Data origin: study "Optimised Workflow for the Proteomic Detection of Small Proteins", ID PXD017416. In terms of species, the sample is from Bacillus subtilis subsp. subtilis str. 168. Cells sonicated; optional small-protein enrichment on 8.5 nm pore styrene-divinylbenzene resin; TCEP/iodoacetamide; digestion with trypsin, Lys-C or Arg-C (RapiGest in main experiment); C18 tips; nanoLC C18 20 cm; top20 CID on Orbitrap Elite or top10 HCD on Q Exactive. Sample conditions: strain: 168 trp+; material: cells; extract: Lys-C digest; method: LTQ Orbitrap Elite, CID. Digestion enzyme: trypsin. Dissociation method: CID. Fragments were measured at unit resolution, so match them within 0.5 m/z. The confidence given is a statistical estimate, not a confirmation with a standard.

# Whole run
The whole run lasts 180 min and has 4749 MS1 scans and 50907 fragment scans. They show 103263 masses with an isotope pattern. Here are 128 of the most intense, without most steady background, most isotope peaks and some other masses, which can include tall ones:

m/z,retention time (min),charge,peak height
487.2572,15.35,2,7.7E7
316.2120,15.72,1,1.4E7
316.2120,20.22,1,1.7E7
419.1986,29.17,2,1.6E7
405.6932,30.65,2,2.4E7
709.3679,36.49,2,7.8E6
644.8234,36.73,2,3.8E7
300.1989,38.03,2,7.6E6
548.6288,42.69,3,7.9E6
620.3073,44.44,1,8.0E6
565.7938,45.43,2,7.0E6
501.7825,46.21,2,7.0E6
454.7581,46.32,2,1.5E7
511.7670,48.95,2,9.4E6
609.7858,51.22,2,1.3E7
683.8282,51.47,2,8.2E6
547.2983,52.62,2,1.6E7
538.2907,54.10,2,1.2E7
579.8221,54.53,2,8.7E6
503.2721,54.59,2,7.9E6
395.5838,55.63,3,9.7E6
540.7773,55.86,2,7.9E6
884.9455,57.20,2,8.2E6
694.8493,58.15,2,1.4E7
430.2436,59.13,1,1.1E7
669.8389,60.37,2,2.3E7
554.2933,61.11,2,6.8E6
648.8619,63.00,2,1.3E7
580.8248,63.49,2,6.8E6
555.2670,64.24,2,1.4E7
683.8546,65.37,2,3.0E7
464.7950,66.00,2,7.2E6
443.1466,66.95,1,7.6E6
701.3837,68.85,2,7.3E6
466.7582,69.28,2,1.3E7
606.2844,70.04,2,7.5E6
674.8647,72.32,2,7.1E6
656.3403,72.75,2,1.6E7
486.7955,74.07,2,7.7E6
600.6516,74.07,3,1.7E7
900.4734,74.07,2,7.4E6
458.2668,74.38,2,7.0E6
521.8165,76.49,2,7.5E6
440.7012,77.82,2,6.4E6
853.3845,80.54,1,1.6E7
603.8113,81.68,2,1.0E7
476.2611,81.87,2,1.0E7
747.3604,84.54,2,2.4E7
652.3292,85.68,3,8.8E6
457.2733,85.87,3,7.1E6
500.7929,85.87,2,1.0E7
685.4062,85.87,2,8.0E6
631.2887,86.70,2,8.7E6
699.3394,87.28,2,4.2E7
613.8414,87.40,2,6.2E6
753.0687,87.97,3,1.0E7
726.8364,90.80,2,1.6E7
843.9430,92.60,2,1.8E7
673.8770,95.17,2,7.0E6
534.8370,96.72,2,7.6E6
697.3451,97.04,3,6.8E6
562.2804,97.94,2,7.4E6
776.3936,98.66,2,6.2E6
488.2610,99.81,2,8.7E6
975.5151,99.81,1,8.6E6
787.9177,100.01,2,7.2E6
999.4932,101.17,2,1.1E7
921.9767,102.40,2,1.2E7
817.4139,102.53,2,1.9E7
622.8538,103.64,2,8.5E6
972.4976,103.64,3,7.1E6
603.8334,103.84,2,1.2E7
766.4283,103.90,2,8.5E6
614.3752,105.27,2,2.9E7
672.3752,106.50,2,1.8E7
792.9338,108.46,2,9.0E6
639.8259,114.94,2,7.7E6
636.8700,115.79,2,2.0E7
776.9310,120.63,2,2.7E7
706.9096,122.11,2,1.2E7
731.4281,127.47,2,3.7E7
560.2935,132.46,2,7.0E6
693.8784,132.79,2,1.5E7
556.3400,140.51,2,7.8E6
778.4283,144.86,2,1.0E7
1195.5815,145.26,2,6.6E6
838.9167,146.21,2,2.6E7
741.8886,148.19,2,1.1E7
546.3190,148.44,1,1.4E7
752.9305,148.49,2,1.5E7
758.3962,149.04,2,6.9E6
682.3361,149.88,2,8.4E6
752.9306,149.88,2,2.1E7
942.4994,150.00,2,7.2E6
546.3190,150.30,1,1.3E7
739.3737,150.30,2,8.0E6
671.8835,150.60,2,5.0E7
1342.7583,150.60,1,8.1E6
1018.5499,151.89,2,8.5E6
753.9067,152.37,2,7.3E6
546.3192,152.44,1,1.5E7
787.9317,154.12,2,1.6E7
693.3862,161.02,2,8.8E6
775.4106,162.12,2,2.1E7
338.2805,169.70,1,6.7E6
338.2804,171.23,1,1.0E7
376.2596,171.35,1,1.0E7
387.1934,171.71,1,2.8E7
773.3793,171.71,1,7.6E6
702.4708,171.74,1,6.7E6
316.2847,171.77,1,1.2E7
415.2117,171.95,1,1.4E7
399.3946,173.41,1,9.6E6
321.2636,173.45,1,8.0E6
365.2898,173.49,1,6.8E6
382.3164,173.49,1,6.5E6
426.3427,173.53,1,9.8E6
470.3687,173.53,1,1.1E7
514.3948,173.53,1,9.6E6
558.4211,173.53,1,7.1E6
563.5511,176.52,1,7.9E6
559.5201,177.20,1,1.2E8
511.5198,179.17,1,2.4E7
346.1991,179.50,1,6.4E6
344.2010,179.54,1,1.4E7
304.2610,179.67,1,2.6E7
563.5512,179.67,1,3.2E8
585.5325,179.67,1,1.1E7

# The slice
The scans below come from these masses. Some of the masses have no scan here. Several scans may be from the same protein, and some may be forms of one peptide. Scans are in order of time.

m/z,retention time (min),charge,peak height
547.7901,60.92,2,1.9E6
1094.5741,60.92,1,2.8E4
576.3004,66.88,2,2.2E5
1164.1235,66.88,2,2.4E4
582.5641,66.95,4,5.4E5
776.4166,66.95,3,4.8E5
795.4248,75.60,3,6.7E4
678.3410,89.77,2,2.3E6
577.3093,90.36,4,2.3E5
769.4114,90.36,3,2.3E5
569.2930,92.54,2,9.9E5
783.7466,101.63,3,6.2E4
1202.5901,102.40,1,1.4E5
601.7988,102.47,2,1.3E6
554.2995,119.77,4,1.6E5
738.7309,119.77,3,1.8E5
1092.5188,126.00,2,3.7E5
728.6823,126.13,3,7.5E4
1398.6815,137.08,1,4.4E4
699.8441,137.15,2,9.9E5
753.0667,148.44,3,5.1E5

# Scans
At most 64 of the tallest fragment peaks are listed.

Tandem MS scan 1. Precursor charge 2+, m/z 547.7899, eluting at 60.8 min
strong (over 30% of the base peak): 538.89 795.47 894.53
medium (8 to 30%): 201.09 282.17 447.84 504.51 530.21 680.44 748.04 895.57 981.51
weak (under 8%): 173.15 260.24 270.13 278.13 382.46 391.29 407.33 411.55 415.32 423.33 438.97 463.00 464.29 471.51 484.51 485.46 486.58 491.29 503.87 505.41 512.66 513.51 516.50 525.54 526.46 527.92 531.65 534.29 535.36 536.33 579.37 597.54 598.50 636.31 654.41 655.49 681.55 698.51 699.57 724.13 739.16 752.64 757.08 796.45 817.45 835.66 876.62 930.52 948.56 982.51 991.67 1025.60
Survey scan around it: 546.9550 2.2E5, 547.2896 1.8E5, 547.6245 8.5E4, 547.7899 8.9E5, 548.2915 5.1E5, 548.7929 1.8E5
Fragment assignments: 173.15 a2; 201.09 b2; 260.24 y2; 282.17 b3-18; 415.32 b4; 423.33 y3; 447.84 y7^2; 491.29 y8^2; 534.29 y4-18; 535.36 y4-17; 536.33 y4-17 13C; 538.89 precursor-18^2; 654.41 b6-18; 680.44 y5; 681.55 y5 13C; 795.47 y6; 796.45 y6 13C; 817.45 b7-18; 894.53 y7; 895.57 y7 13C; 930.52 b8-18; 948.56 b8; 981.51 y8; 982.51 y8 13C
Plausible peptides:
  LSVDQEYLK, confident, 99%

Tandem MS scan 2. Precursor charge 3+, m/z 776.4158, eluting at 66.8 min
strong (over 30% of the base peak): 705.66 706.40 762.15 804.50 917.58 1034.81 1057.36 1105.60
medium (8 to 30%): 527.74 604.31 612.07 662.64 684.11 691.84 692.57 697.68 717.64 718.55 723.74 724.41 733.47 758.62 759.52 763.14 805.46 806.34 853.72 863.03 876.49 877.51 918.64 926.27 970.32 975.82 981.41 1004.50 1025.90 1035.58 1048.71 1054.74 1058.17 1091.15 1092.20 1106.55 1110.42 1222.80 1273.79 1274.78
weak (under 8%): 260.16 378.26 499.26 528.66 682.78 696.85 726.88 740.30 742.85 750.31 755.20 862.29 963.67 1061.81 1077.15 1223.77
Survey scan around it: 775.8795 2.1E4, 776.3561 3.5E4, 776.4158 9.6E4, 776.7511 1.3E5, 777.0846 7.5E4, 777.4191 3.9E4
Fragment assignments: 260.16 y2; 378.26 b3; 499.26 y4-18; 604.31 y5; 612.07 y11^2; 662.64 y12^2; 696.85 b12-18^2; 717.64 y13-18^2 or y6; 726.88 y13^2; 733.47 a6; 742.85 y19^3; 762.15 b13^2; 804.50 y7; 805.46 y7 13C; 853.72 b15-18^2 or y15-17^2; 876.49 b7; 877.51 b7 13C; 917.58 y8; 918.64 y8 13C; 926.27 y16^2; 970.32 b17^2; 975.82 y17^2; 1004.50 b8; 1034.81 b18^2; 1054.74 y9; 1057.36 y18^2; 1091.15 b19^2; 1105.60 b9; 1106.55 b9 13C; 1222.80 y11; 1223.77 y11 13C; 1273.79 b11; 1274.78 b11 13C
Plausible peptides:
  TLYVQRDQTPAHLSLSQELK, confident, 99%

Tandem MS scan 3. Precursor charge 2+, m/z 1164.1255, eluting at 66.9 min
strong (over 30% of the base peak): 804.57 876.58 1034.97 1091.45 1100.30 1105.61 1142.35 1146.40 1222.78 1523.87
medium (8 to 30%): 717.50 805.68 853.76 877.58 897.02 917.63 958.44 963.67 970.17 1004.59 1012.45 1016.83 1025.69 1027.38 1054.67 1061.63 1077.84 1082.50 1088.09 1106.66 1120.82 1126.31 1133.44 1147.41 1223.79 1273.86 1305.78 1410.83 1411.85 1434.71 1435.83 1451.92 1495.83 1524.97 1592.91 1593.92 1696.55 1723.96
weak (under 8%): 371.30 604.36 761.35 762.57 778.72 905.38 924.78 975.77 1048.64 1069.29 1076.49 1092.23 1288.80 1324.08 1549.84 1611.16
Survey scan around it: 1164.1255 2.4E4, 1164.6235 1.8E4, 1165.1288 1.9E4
Same neutral mass as scan 2, at another charge and at about the same time. Shared peaks include that scan's b18^2, b19^2, y5, y7, y8, y9, y11 and y17^2.
Fragment assignments: 371.30 y3-18; 604.36 y5; 717.50 y6; 804.57 y7; 805.68 y7 13C; 876.58 b7; 877.58 b7 13C; 917.63 y8; 970.17 b17^2; 975.77 y17^2; 1004.59 b8; 1034.97 b18^2; 1054.67 y9; 1091.45 b19^2; 1105.61 b9; 1106.66 b9 13C; 1222.78 y11; 1223.79 y11 13C; 1273.86 b11; 1305.78 y12-18; 1410.83 b12; 1411.85 b12 13C; 1451.92 y13; 1523.87 b13; 1524.97 b13 13C; 1549.84 y14-17; 1592.91 b14-18; 1723.96 b15
Plausible peptides:
  TLYVQRDQTPAHLSLSQELK, confident, 99%

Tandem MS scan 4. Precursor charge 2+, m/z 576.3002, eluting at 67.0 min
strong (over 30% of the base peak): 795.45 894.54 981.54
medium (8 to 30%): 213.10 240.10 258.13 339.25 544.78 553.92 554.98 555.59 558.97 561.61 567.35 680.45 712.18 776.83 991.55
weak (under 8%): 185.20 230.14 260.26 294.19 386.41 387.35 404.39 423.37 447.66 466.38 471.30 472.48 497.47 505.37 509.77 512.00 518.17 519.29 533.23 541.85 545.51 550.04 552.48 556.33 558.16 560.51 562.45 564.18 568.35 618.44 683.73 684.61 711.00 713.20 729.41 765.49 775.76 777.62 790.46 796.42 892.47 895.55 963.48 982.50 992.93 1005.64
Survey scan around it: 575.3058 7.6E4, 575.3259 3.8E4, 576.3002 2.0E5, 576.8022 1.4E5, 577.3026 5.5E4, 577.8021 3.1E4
Compared with scan 1, the neutral mass is about 57.02 Da heavier. The peaks in common include that scan's y2, y3, y5, y6, y7 and y8. Shifted by that mass: scan 1's b2 to 258.13, b8 to 1005.64.
Fragment assignments: 230.14 a2; 240.10 b2-18; 258.13 b2; 260.26 y2; 339.25 b3-18; 423.37 y3; 552.48 y4; 567.35 precursor-18^2; 680.45 y5; 729.41 b6; 795.45 y6; 796.42 y6 13C; 892.47 b7; 894.54 y7; 895.55 y7 13C; 963.48 y8-18; 981.54 y8; 982.50 y8 13C; 1005.64 b8
Plausible peptides:
  [Carbamidomethyl]-LSVDQEYLK, possible, 60%

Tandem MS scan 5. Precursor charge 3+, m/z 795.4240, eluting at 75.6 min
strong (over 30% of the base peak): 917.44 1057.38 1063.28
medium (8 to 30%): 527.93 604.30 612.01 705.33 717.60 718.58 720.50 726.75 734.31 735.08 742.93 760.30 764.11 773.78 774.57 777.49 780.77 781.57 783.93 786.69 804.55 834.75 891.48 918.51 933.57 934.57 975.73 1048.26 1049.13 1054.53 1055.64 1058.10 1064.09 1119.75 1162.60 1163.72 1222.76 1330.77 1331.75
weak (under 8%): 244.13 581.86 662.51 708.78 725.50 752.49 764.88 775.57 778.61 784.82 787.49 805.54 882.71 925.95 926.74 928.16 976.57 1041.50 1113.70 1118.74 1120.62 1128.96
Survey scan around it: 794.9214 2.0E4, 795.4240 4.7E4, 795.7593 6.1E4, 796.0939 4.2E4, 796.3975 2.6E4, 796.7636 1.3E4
Compared with scan 3, this peptide measures about 57.01 Da heavier. Shared peaks include scan 3's y5, y6, y7, y8, y9, y11 and y17^2. Moved by the same mass, divided by the ion's charge: scan 3's b7 to 933.57, b9 to 1162.60, b11 to 1330.77, b18^2 to 1063.28, b19^2 to 1119.75.
Fragment assignments: 244.13 a2; 527.93 y9^2 or b13^3; 581.86 b9^2; 604.30 y5; 612.01 y11^2; 705.33 y18^3; 717.60 y6; 725.50 b12-18^2; 726.75 y13^2; 734.31 b12^2; 742.93 y19^3; 783.93 y14^2; 804.55 y7; 805.54 y7 13C; 834.75 b14^2; 917.44 y8; 918.51 y8 13C; 933.57 b7; 975.73 y17^2; 1048.26 y18-18^2; 1054.53 y9; 1055.64 y9 13C; 1057.38 y18^2; 1063.28 b18^2; 1113.70 y19^2; 1119.75 b19^2; 1162.60 b9; 1163.72 b9 13C; 1222.76 y11; 1330.77 b11; 1331.75 b11 13C
Plausible peptides:
  [Carbamidomethyl]-TLYVQRDQTPAHLSLSQELK, probable, 85%

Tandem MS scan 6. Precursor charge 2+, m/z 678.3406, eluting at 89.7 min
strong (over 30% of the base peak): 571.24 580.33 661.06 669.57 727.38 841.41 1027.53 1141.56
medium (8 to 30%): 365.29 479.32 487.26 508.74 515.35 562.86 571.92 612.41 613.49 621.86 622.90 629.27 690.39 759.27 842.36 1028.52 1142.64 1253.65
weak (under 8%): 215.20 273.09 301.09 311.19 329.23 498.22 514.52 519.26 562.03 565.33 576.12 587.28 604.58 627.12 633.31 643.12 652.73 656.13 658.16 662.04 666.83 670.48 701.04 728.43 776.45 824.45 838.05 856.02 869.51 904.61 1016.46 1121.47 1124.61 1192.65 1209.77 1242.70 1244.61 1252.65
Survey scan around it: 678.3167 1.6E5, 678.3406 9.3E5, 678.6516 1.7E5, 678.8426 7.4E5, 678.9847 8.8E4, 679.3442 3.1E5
Fragment assignments: 215.20 b2; 311.19 b3-18; 329.23 b3; 365.29 y3; 479.32 y4; 487.26 a4; 498.22 b4-17; 515.35 b4; 571.24 y9^2; 580.33 y5; 621.86 y10^2; 629.27 b5; 669.57 precursor-18^2; 727.38 y6; 728.43 y6 13C; 759.27 b6-17; 776.45 b6; 824.45 y7-17; 841.41 y7; 842.36 y7 13C; 1027.53 y8; 1028.52 y8 13C; 1121.47 b9-17; 1124.61 y9-17; 1141.56 y9; 1142.64 y9 13C; 1192.65 b10-17; 1242.70 y10
Plausible peptides:
  ITNWNFTNFAK, confident, 99%

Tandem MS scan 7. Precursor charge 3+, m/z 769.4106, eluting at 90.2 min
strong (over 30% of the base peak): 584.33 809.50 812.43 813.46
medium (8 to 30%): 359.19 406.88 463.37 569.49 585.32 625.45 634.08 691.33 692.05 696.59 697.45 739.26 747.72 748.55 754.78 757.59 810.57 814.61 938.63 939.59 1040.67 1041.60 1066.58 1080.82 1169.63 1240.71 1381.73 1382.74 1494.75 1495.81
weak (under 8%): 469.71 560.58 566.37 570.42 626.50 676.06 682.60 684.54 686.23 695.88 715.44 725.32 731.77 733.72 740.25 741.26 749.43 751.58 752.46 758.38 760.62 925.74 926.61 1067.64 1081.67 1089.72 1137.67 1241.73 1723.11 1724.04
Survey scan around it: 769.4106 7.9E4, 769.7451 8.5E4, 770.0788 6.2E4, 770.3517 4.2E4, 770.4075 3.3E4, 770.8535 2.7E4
Fragment assignments: 359.19 y3; 406.88 y7^2; 463.37 y8^2; 469.71 b8^2; 566.37 y5-18; 569.49 b10^2; 584.33 y5; 625.45 b5; 626.50 b5 13C; 634.08 b11^2; 676.06 y12-18^2; 691.33 b12^2; 696.59 b6; 715.44 y6; 731.77 y19^3; 747.72 b13^2; 809.50 b7; 810.57 b7 13C; 812.43 y7; 813.46 y7 13C; 938.63 b8; 939.59 b8 13C; 1040.67 y9; 1041.60 y9 13C; 1066.58 b9; 1067.64 b9 13C; 1080.82 b19^2; 1137.67 b10; 1169.63 y10; 1240.71 y11; 1241.73 y11 13C; 1381.73 b12; 1382.74 b12 13C; 1494.75 b13; 1495.81 b13 13C; 1723.11 b15; 1724.04 b15 13C
Plausible peptides:
  NLRLQALEQAEDLPMPKPDK, confident, 99%

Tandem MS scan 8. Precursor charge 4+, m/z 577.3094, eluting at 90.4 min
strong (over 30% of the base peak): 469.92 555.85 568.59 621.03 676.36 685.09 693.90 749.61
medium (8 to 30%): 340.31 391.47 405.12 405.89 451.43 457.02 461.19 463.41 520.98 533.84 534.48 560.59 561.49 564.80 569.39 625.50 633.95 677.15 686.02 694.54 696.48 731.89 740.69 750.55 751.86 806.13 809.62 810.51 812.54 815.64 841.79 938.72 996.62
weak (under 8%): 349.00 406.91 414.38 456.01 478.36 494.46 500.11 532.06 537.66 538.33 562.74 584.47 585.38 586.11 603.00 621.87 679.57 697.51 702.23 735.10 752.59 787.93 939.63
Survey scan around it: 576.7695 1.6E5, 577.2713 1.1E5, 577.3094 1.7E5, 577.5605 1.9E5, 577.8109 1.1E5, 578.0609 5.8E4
Same neutral mass as scan 7, in a different charge state and at about the same time. Shared peaks include scan 7's b6, b7, b8, b8^2, b11^2, y5, y7 and y8^2.
Fragment assignments: 457.02 y12^3; 463.41 y8^2; 469.92 b8^2; 520.98 y9^2; 533.84 b9^2; 584.47 y5; 585.38 y10^2; 621.03 y11^2; 633.95 b11^2; 685.09 y12^2; 693.90 y18^3; 696.48 b6; 697.51 b6 13C; 749.61 y13^2; 806.13 y14^2; 809.62 b7; 810.51 b7 13C; 812.54 y7; 841.79 y15^2; 938.72 b8; 939.63 b8 13C
Plausible peptides:
  NLRLQALEQAEDLPMPKPDK, confident, 99%

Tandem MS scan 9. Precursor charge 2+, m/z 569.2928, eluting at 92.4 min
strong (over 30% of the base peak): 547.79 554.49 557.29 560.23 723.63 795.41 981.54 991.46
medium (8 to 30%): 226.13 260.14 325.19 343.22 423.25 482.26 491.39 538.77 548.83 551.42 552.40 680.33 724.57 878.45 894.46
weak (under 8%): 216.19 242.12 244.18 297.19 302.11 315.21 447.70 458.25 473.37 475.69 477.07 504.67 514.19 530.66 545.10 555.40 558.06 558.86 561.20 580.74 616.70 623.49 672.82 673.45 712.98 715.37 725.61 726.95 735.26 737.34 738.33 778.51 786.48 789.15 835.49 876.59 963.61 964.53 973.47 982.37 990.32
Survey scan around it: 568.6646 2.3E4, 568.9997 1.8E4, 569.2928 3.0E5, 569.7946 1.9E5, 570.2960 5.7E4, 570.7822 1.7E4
Against scan 1, this peptide measures about 43.01 Da heavier. Shared peaks include scan 1's y2, y3, y5, y6, y7, y8 and y8^2. Moved by the same mass: scan 1's b2 to 244.18, b4 to 458.25, b8 to 991.46.
Fragment assignments: 216.19 a2; 226.13 b2-18; 242.12 y2-18; 244.18 b2; 260.14 y2; 315.21 a3; 325.19 b3-18; 343.22 b3; 423.25 y3; 458.25 b4; 482.26 y8-18^2; 491.39 y8^2; 560.23 precursor-18^2; 680.33 y5; 715.37 b6; 795.41 y6; 878.45 b7; 894.46 y7; 973.47 b8-18; 981.54 y8; 982.37 y8 13C; 991.46 b8
Plausible peptides:
  [Carbamyl]-LSVDQEYLK, likely, 80%

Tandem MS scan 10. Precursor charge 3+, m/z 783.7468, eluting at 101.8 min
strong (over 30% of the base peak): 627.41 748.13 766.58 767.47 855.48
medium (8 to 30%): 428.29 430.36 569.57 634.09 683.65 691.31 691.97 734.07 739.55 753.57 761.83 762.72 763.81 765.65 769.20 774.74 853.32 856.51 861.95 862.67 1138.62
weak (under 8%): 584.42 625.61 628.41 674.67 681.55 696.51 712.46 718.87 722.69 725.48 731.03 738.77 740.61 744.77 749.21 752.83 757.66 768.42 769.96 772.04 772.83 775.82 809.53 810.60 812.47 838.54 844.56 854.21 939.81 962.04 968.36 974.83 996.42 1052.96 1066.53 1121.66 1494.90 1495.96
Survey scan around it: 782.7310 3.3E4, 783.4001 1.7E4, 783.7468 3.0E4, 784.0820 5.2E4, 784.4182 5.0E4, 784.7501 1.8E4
Against scan 7, the neutral mass is about 43.01 Da heavier. Recurring here: scan 7's b6, b7, b10^2, b11^2, b12^2, b13 and b13^2. Moved by the same mass, divided by the ion's charge: scan 7's y5 to 627.41, y7 to 855.48, y7^2 to 428.29.
Fragment assignments: 428.29 y7^2; 569.57 b10^2; 627.41 y5; 628.41 y5 13C; 634.09 b11^2; 691.31 b12^2; 696.51 b6; 748.13 b13^2; 761.83 y13-18^2; 809.53 b7; 853.32 b15-18^2 or b15-17^2; 855.48 y7; 856.51 y7 13C; 861.95 b15^2; 968.36 y8; 1494.90 b13; 1495.96 b13 13C
Plausible peptides:
  NLRLQALEQAEDLPMPK[Carbamyl]PDK, probable, 85%

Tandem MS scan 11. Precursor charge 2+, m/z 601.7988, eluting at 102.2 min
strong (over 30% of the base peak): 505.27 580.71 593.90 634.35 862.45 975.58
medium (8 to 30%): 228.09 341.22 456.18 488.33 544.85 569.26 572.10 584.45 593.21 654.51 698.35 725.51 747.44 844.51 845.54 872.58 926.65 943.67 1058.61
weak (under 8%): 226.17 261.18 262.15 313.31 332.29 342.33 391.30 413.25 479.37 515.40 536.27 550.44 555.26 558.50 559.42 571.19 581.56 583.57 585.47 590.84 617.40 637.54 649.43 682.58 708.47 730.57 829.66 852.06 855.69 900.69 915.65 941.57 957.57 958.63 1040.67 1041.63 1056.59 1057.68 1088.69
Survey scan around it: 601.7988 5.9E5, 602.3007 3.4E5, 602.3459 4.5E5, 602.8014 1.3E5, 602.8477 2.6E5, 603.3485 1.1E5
Fragment assignments: 228.09 b2; 313.31 a3; 341.22 b3; 391.30 y3; 456.18 b4; 488.33 y8^2 or y4-17; 505.27 y4; 544.85 y9^2; 569.26 b5; 634.35 y5; 698.35 b6; 747.44 y6; 844.51 y7-18; 862.45 y7; 941.57 b8; 957.57 y8-18; 975.58 y8; 1056.59 b9; 1088.69 y9
Plausible peptides:
  [Carbamyl]-ALIDIENEDK, probable, 90%

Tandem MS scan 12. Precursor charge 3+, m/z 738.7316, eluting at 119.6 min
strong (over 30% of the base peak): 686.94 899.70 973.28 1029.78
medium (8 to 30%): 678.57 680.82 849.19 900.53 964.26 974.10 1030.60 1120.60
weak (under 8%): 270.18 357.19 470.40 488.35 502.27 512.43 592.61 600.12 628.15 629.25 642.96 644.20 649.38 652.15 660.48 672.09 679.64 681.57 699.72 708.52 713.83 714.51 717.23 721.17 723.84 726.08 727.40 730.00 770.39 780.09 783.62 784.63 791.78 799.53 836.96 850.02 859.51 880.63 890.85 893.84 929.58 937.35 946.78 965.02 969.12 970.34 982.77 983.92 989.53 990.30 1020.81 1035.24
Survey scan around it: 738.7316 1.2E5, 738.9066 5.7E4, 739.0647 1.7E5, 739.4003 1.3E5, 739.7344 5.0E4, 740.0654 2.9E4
Fragment assignments: 270.18 b3; 357.19 y3-18; 488.35 y4; 592.61 y10^2; 628.15 y11^2; 678.57 y12^2; 680.82 y18-18^3; 686.94 y18^3; 791.78 y14^2; 849.19 y15^2; 899.70 y16^2; 964.26 y17-18^2; 973.28 y17^2; 1029.78 y18^2
Plausible peptides:
  GVIFTDILTAAREHSDLVEK, confident, 99%

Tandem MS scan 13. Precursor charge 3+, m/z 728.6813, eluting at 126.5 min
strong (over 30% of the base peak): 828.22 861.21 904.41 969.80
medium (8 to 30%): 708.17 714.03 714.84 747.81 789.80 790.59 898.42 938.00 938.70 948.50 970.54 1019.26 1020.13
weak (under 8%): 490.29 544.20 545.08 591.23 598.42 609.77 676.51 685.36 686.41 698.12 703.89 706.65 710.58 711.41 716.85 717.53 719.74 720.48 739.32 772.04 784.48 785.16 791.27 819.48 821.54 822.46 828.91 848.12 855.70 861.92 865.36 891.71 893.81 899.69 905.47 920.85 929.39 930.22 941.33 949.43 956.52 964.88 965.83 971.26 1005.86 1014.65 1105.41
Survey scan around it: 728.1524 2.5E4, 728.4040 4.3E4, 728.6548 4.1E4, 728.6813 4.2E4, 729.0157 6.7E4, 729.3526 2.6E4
Fragment assignments: 490.29 y4; 591.23 y5; 739.32 b6; 819.48 y7; 948.50 y8; 969.80 b17^2
Plausible peptides:
  [Carbamyl]-HTVDNEPLSSLEDLTDEVK, probable, 85%

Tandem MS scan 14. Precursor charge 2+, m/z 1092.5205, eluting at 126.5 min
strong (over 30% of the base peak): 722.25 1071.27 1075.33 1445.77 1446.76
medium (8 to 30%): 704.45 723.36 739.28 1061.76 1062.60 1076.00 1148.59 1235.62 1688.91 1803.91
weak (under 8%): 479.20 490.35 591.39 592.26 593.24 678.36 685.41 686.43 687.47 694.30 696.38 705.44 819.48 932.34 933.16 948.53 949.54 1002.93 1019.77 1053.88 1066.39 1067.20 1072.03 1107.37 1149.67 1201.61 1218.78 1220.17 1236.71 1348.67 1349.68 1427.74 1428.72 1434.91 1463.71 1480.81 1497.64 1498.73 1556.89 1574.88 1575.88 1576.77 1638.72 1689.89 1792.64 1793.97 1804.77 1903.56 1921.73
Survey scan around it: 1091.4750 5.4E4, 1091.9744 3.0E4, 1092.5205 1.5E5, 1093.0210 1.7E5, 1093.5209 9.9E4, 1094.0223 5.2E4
The same neutral mass as scan 13, at another charge and at about the same time. The peaks in common include that scan's b6, y4, y5 and y8.
Fragment assignments: 490.35 y4; 591.39 y5; 593.24 b5-17; 686.43 y6-18; 704.45 y6; 705.44 y6 13C; 722.25 b6-17; 723.36 b6-17 13C; 739.28 b6; 932.34 b8-17; 933.16 b8-17 13C; 948.53 y8; 949.54 b8; 1061.76 y9; 1148.59 y10; 1149.67 y10 13C; 1235.62 y11; 1427.74 y13-18; 1428.72 y13-17; 1445.77 y13; 1446.76 y13 13C; 1463.71 b13-17; 1480.81 b13; 1556.89 y14-18; 1574.88 y14; 1688.91 y15; 1689.89 y15 13C; 1803.91 y16; 1804.77 y16 13C
Plausible peptides:
  [Carbamyl]-HTVDNEPLSSLEDLTDEVK, probable, 90%

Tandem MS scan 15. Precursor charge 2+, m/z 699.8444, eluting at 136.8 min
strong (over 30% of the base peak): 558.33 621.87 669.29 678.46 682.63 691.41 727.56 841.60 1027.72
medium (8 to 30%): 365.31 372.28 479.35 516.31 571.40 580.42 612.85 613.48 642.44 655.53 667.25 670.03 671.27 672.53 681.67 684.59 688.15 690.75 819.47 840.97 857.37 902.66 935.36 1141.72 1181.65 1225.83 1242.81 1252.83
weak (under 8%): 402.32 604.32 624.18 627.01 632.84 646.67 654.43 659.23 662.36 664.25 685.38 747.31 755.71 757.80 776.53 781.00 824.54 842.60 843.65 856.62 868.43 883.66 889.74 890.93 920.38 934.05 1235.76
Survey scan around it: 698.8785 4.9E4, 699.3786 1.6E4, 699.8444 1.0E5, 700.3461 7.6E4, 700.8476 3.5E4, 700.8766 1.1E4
Compared with scan 6, the neutral mass is about 43.01 Da heavier. Shared peaks include scan 6's y5, y6, y7, y8, y9, y9^2, y10 and y10^2. Moved by the same mass: that scan's b3 to 372.28, b4 to 558.33, b5 to 672.53, b6 to 819.47.
Fragment assignments: 365.31 y3; 372.28 b3; 479.35 y4; 558.33 b4; 571.40 y9^2; 580.42 y5; 621.87 y10^2; 654.43 b5-18; 672.53 b5; 727.56 y6; 819.47 b6; 824.54 y7-17; 841.60 y7; 842.60 y7 13C; 1027.72 y8; 1141.72 y9; 1181.65 b9; 1235.76 b10-17; 1242.81 y10; 1252.83 b10
Plausible peptides:
  [Carbamyl]-ITNWNFTNFAK, probable, 85%

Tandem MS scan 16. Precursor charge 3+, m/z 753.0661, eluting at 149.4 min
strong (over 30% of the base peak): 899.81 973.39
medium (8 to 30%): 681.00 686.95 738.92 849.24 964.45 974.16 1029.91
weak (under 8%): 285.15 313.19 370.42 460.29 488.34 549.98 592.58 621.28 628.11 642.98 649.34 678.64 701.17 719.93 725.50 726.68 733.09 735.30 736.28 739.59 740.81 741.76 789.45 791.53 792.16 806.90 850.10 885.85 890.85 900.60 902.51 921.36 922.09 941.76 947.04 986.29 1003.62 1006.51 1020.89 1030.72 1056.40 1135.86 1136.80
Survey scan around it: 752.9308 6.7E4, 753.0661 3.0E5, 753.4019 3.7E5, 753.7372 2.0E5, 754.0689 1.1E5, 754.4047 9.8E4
Relative to scan 12, this peptide measures about 43.00 Da heavier. Shared peaks include scan 12's y11^2, y12^2, y14^2, y15^2, y16^2, y17^2, y18^2 and y18^3. Moved by the same mass: that scan's b3 to 313.19.
Fragment assignments: 313.19 b3; 460.29 b4; 592.58 y10^2; 628.11 y11^2; 649.34 y17^3; 678.64 y12^2; 686.95 y18^3; 719.93 y19^3; 791.53 y14^2; 849.24 y15^2; 899.81 y16^2; 964.45 y17-17^2 or y17-18^2; 973.39 y17^2; 1029.91 y18^2
Plausible peptides:
  [Carbamyl]-GVIFTDILTAAREHSDLVEK, probable, 85%

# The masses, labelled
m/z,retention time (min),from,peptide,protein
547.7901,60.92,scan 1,LSVDQEYLK,sufD
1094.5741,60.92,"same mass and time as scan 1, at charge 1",LSVDQEYLK,sufD
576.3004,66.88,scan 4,[Carbamidomethyl]-LSVDQEYLK (uncertain),"sufD, if the peptide is right"
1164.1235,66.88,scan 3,TLYVQRDQTPAHLSLSQELK,sufD
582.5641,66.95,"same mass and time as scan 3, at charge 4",TLYVQRDQTPAHLSLSQELK,sufD
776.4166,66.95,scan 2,TLYVQRDQTPAHLSLSQELK,sufD
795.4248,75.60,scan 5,[Carbamidomethyl]-TLYVQRDQTPAHLSLSQELK,sufD
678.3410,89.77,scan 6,ITNWNFTNFAK,sufD
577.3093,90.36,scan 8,NLRLQALEQAEDLPMPKPDK,sufD
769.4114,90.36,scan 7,NLRLQALEQAEDLPMPKPDK,sufD
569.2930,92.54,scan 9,[Carbamyl]-LSVDQEYLK (uncertain),"sufD, if the peptide is right"
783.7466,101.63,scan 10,NLRLQALEQAEDLPMPK[Carbamyl]PDK,sufD
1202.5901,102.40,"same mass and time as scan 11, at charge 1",[Carbamyl]-ALIDIENEDK,sufD
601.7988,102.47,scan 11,[Carbamyl]-ALIDIENEDK,sufD
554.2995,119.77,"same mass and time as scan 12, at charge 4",GVIFTDILTAAREHSDLVEK,sufD
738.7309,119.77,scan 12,GVIFTDILTAAREHSDLVEK,sufD
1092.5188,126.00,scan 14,[Carbamyl]-HTVDNEPLSSLEDLTDEVK,sufD
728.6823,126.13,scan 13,[Carbamyl]-HTVDNEPLSSLEDLTDEVK,sufD
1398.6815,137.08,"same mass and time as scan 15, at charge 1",[Carbamyl]-ITNWNFTNFAK,sufD
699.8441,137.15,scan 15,[Carbamyl]-ITNWNFTNFAK,sufD
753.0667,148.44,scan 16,[Carbamyl]-GVIFTDILTAAREHSDLVEK,sufD

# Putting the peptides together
- Scans 1, 2, 3, 5, 6, 7, 8, 10, 11, 12, 13, 14, 15 and 16: 7 peptides of Iron-sulfur cluster assembly protein SufD (sufD, O32165). These scans cover residues 7-15, 29-48, 51-110 and 113-132 of its 437 residues. Scans 4 and 9 may belong here too.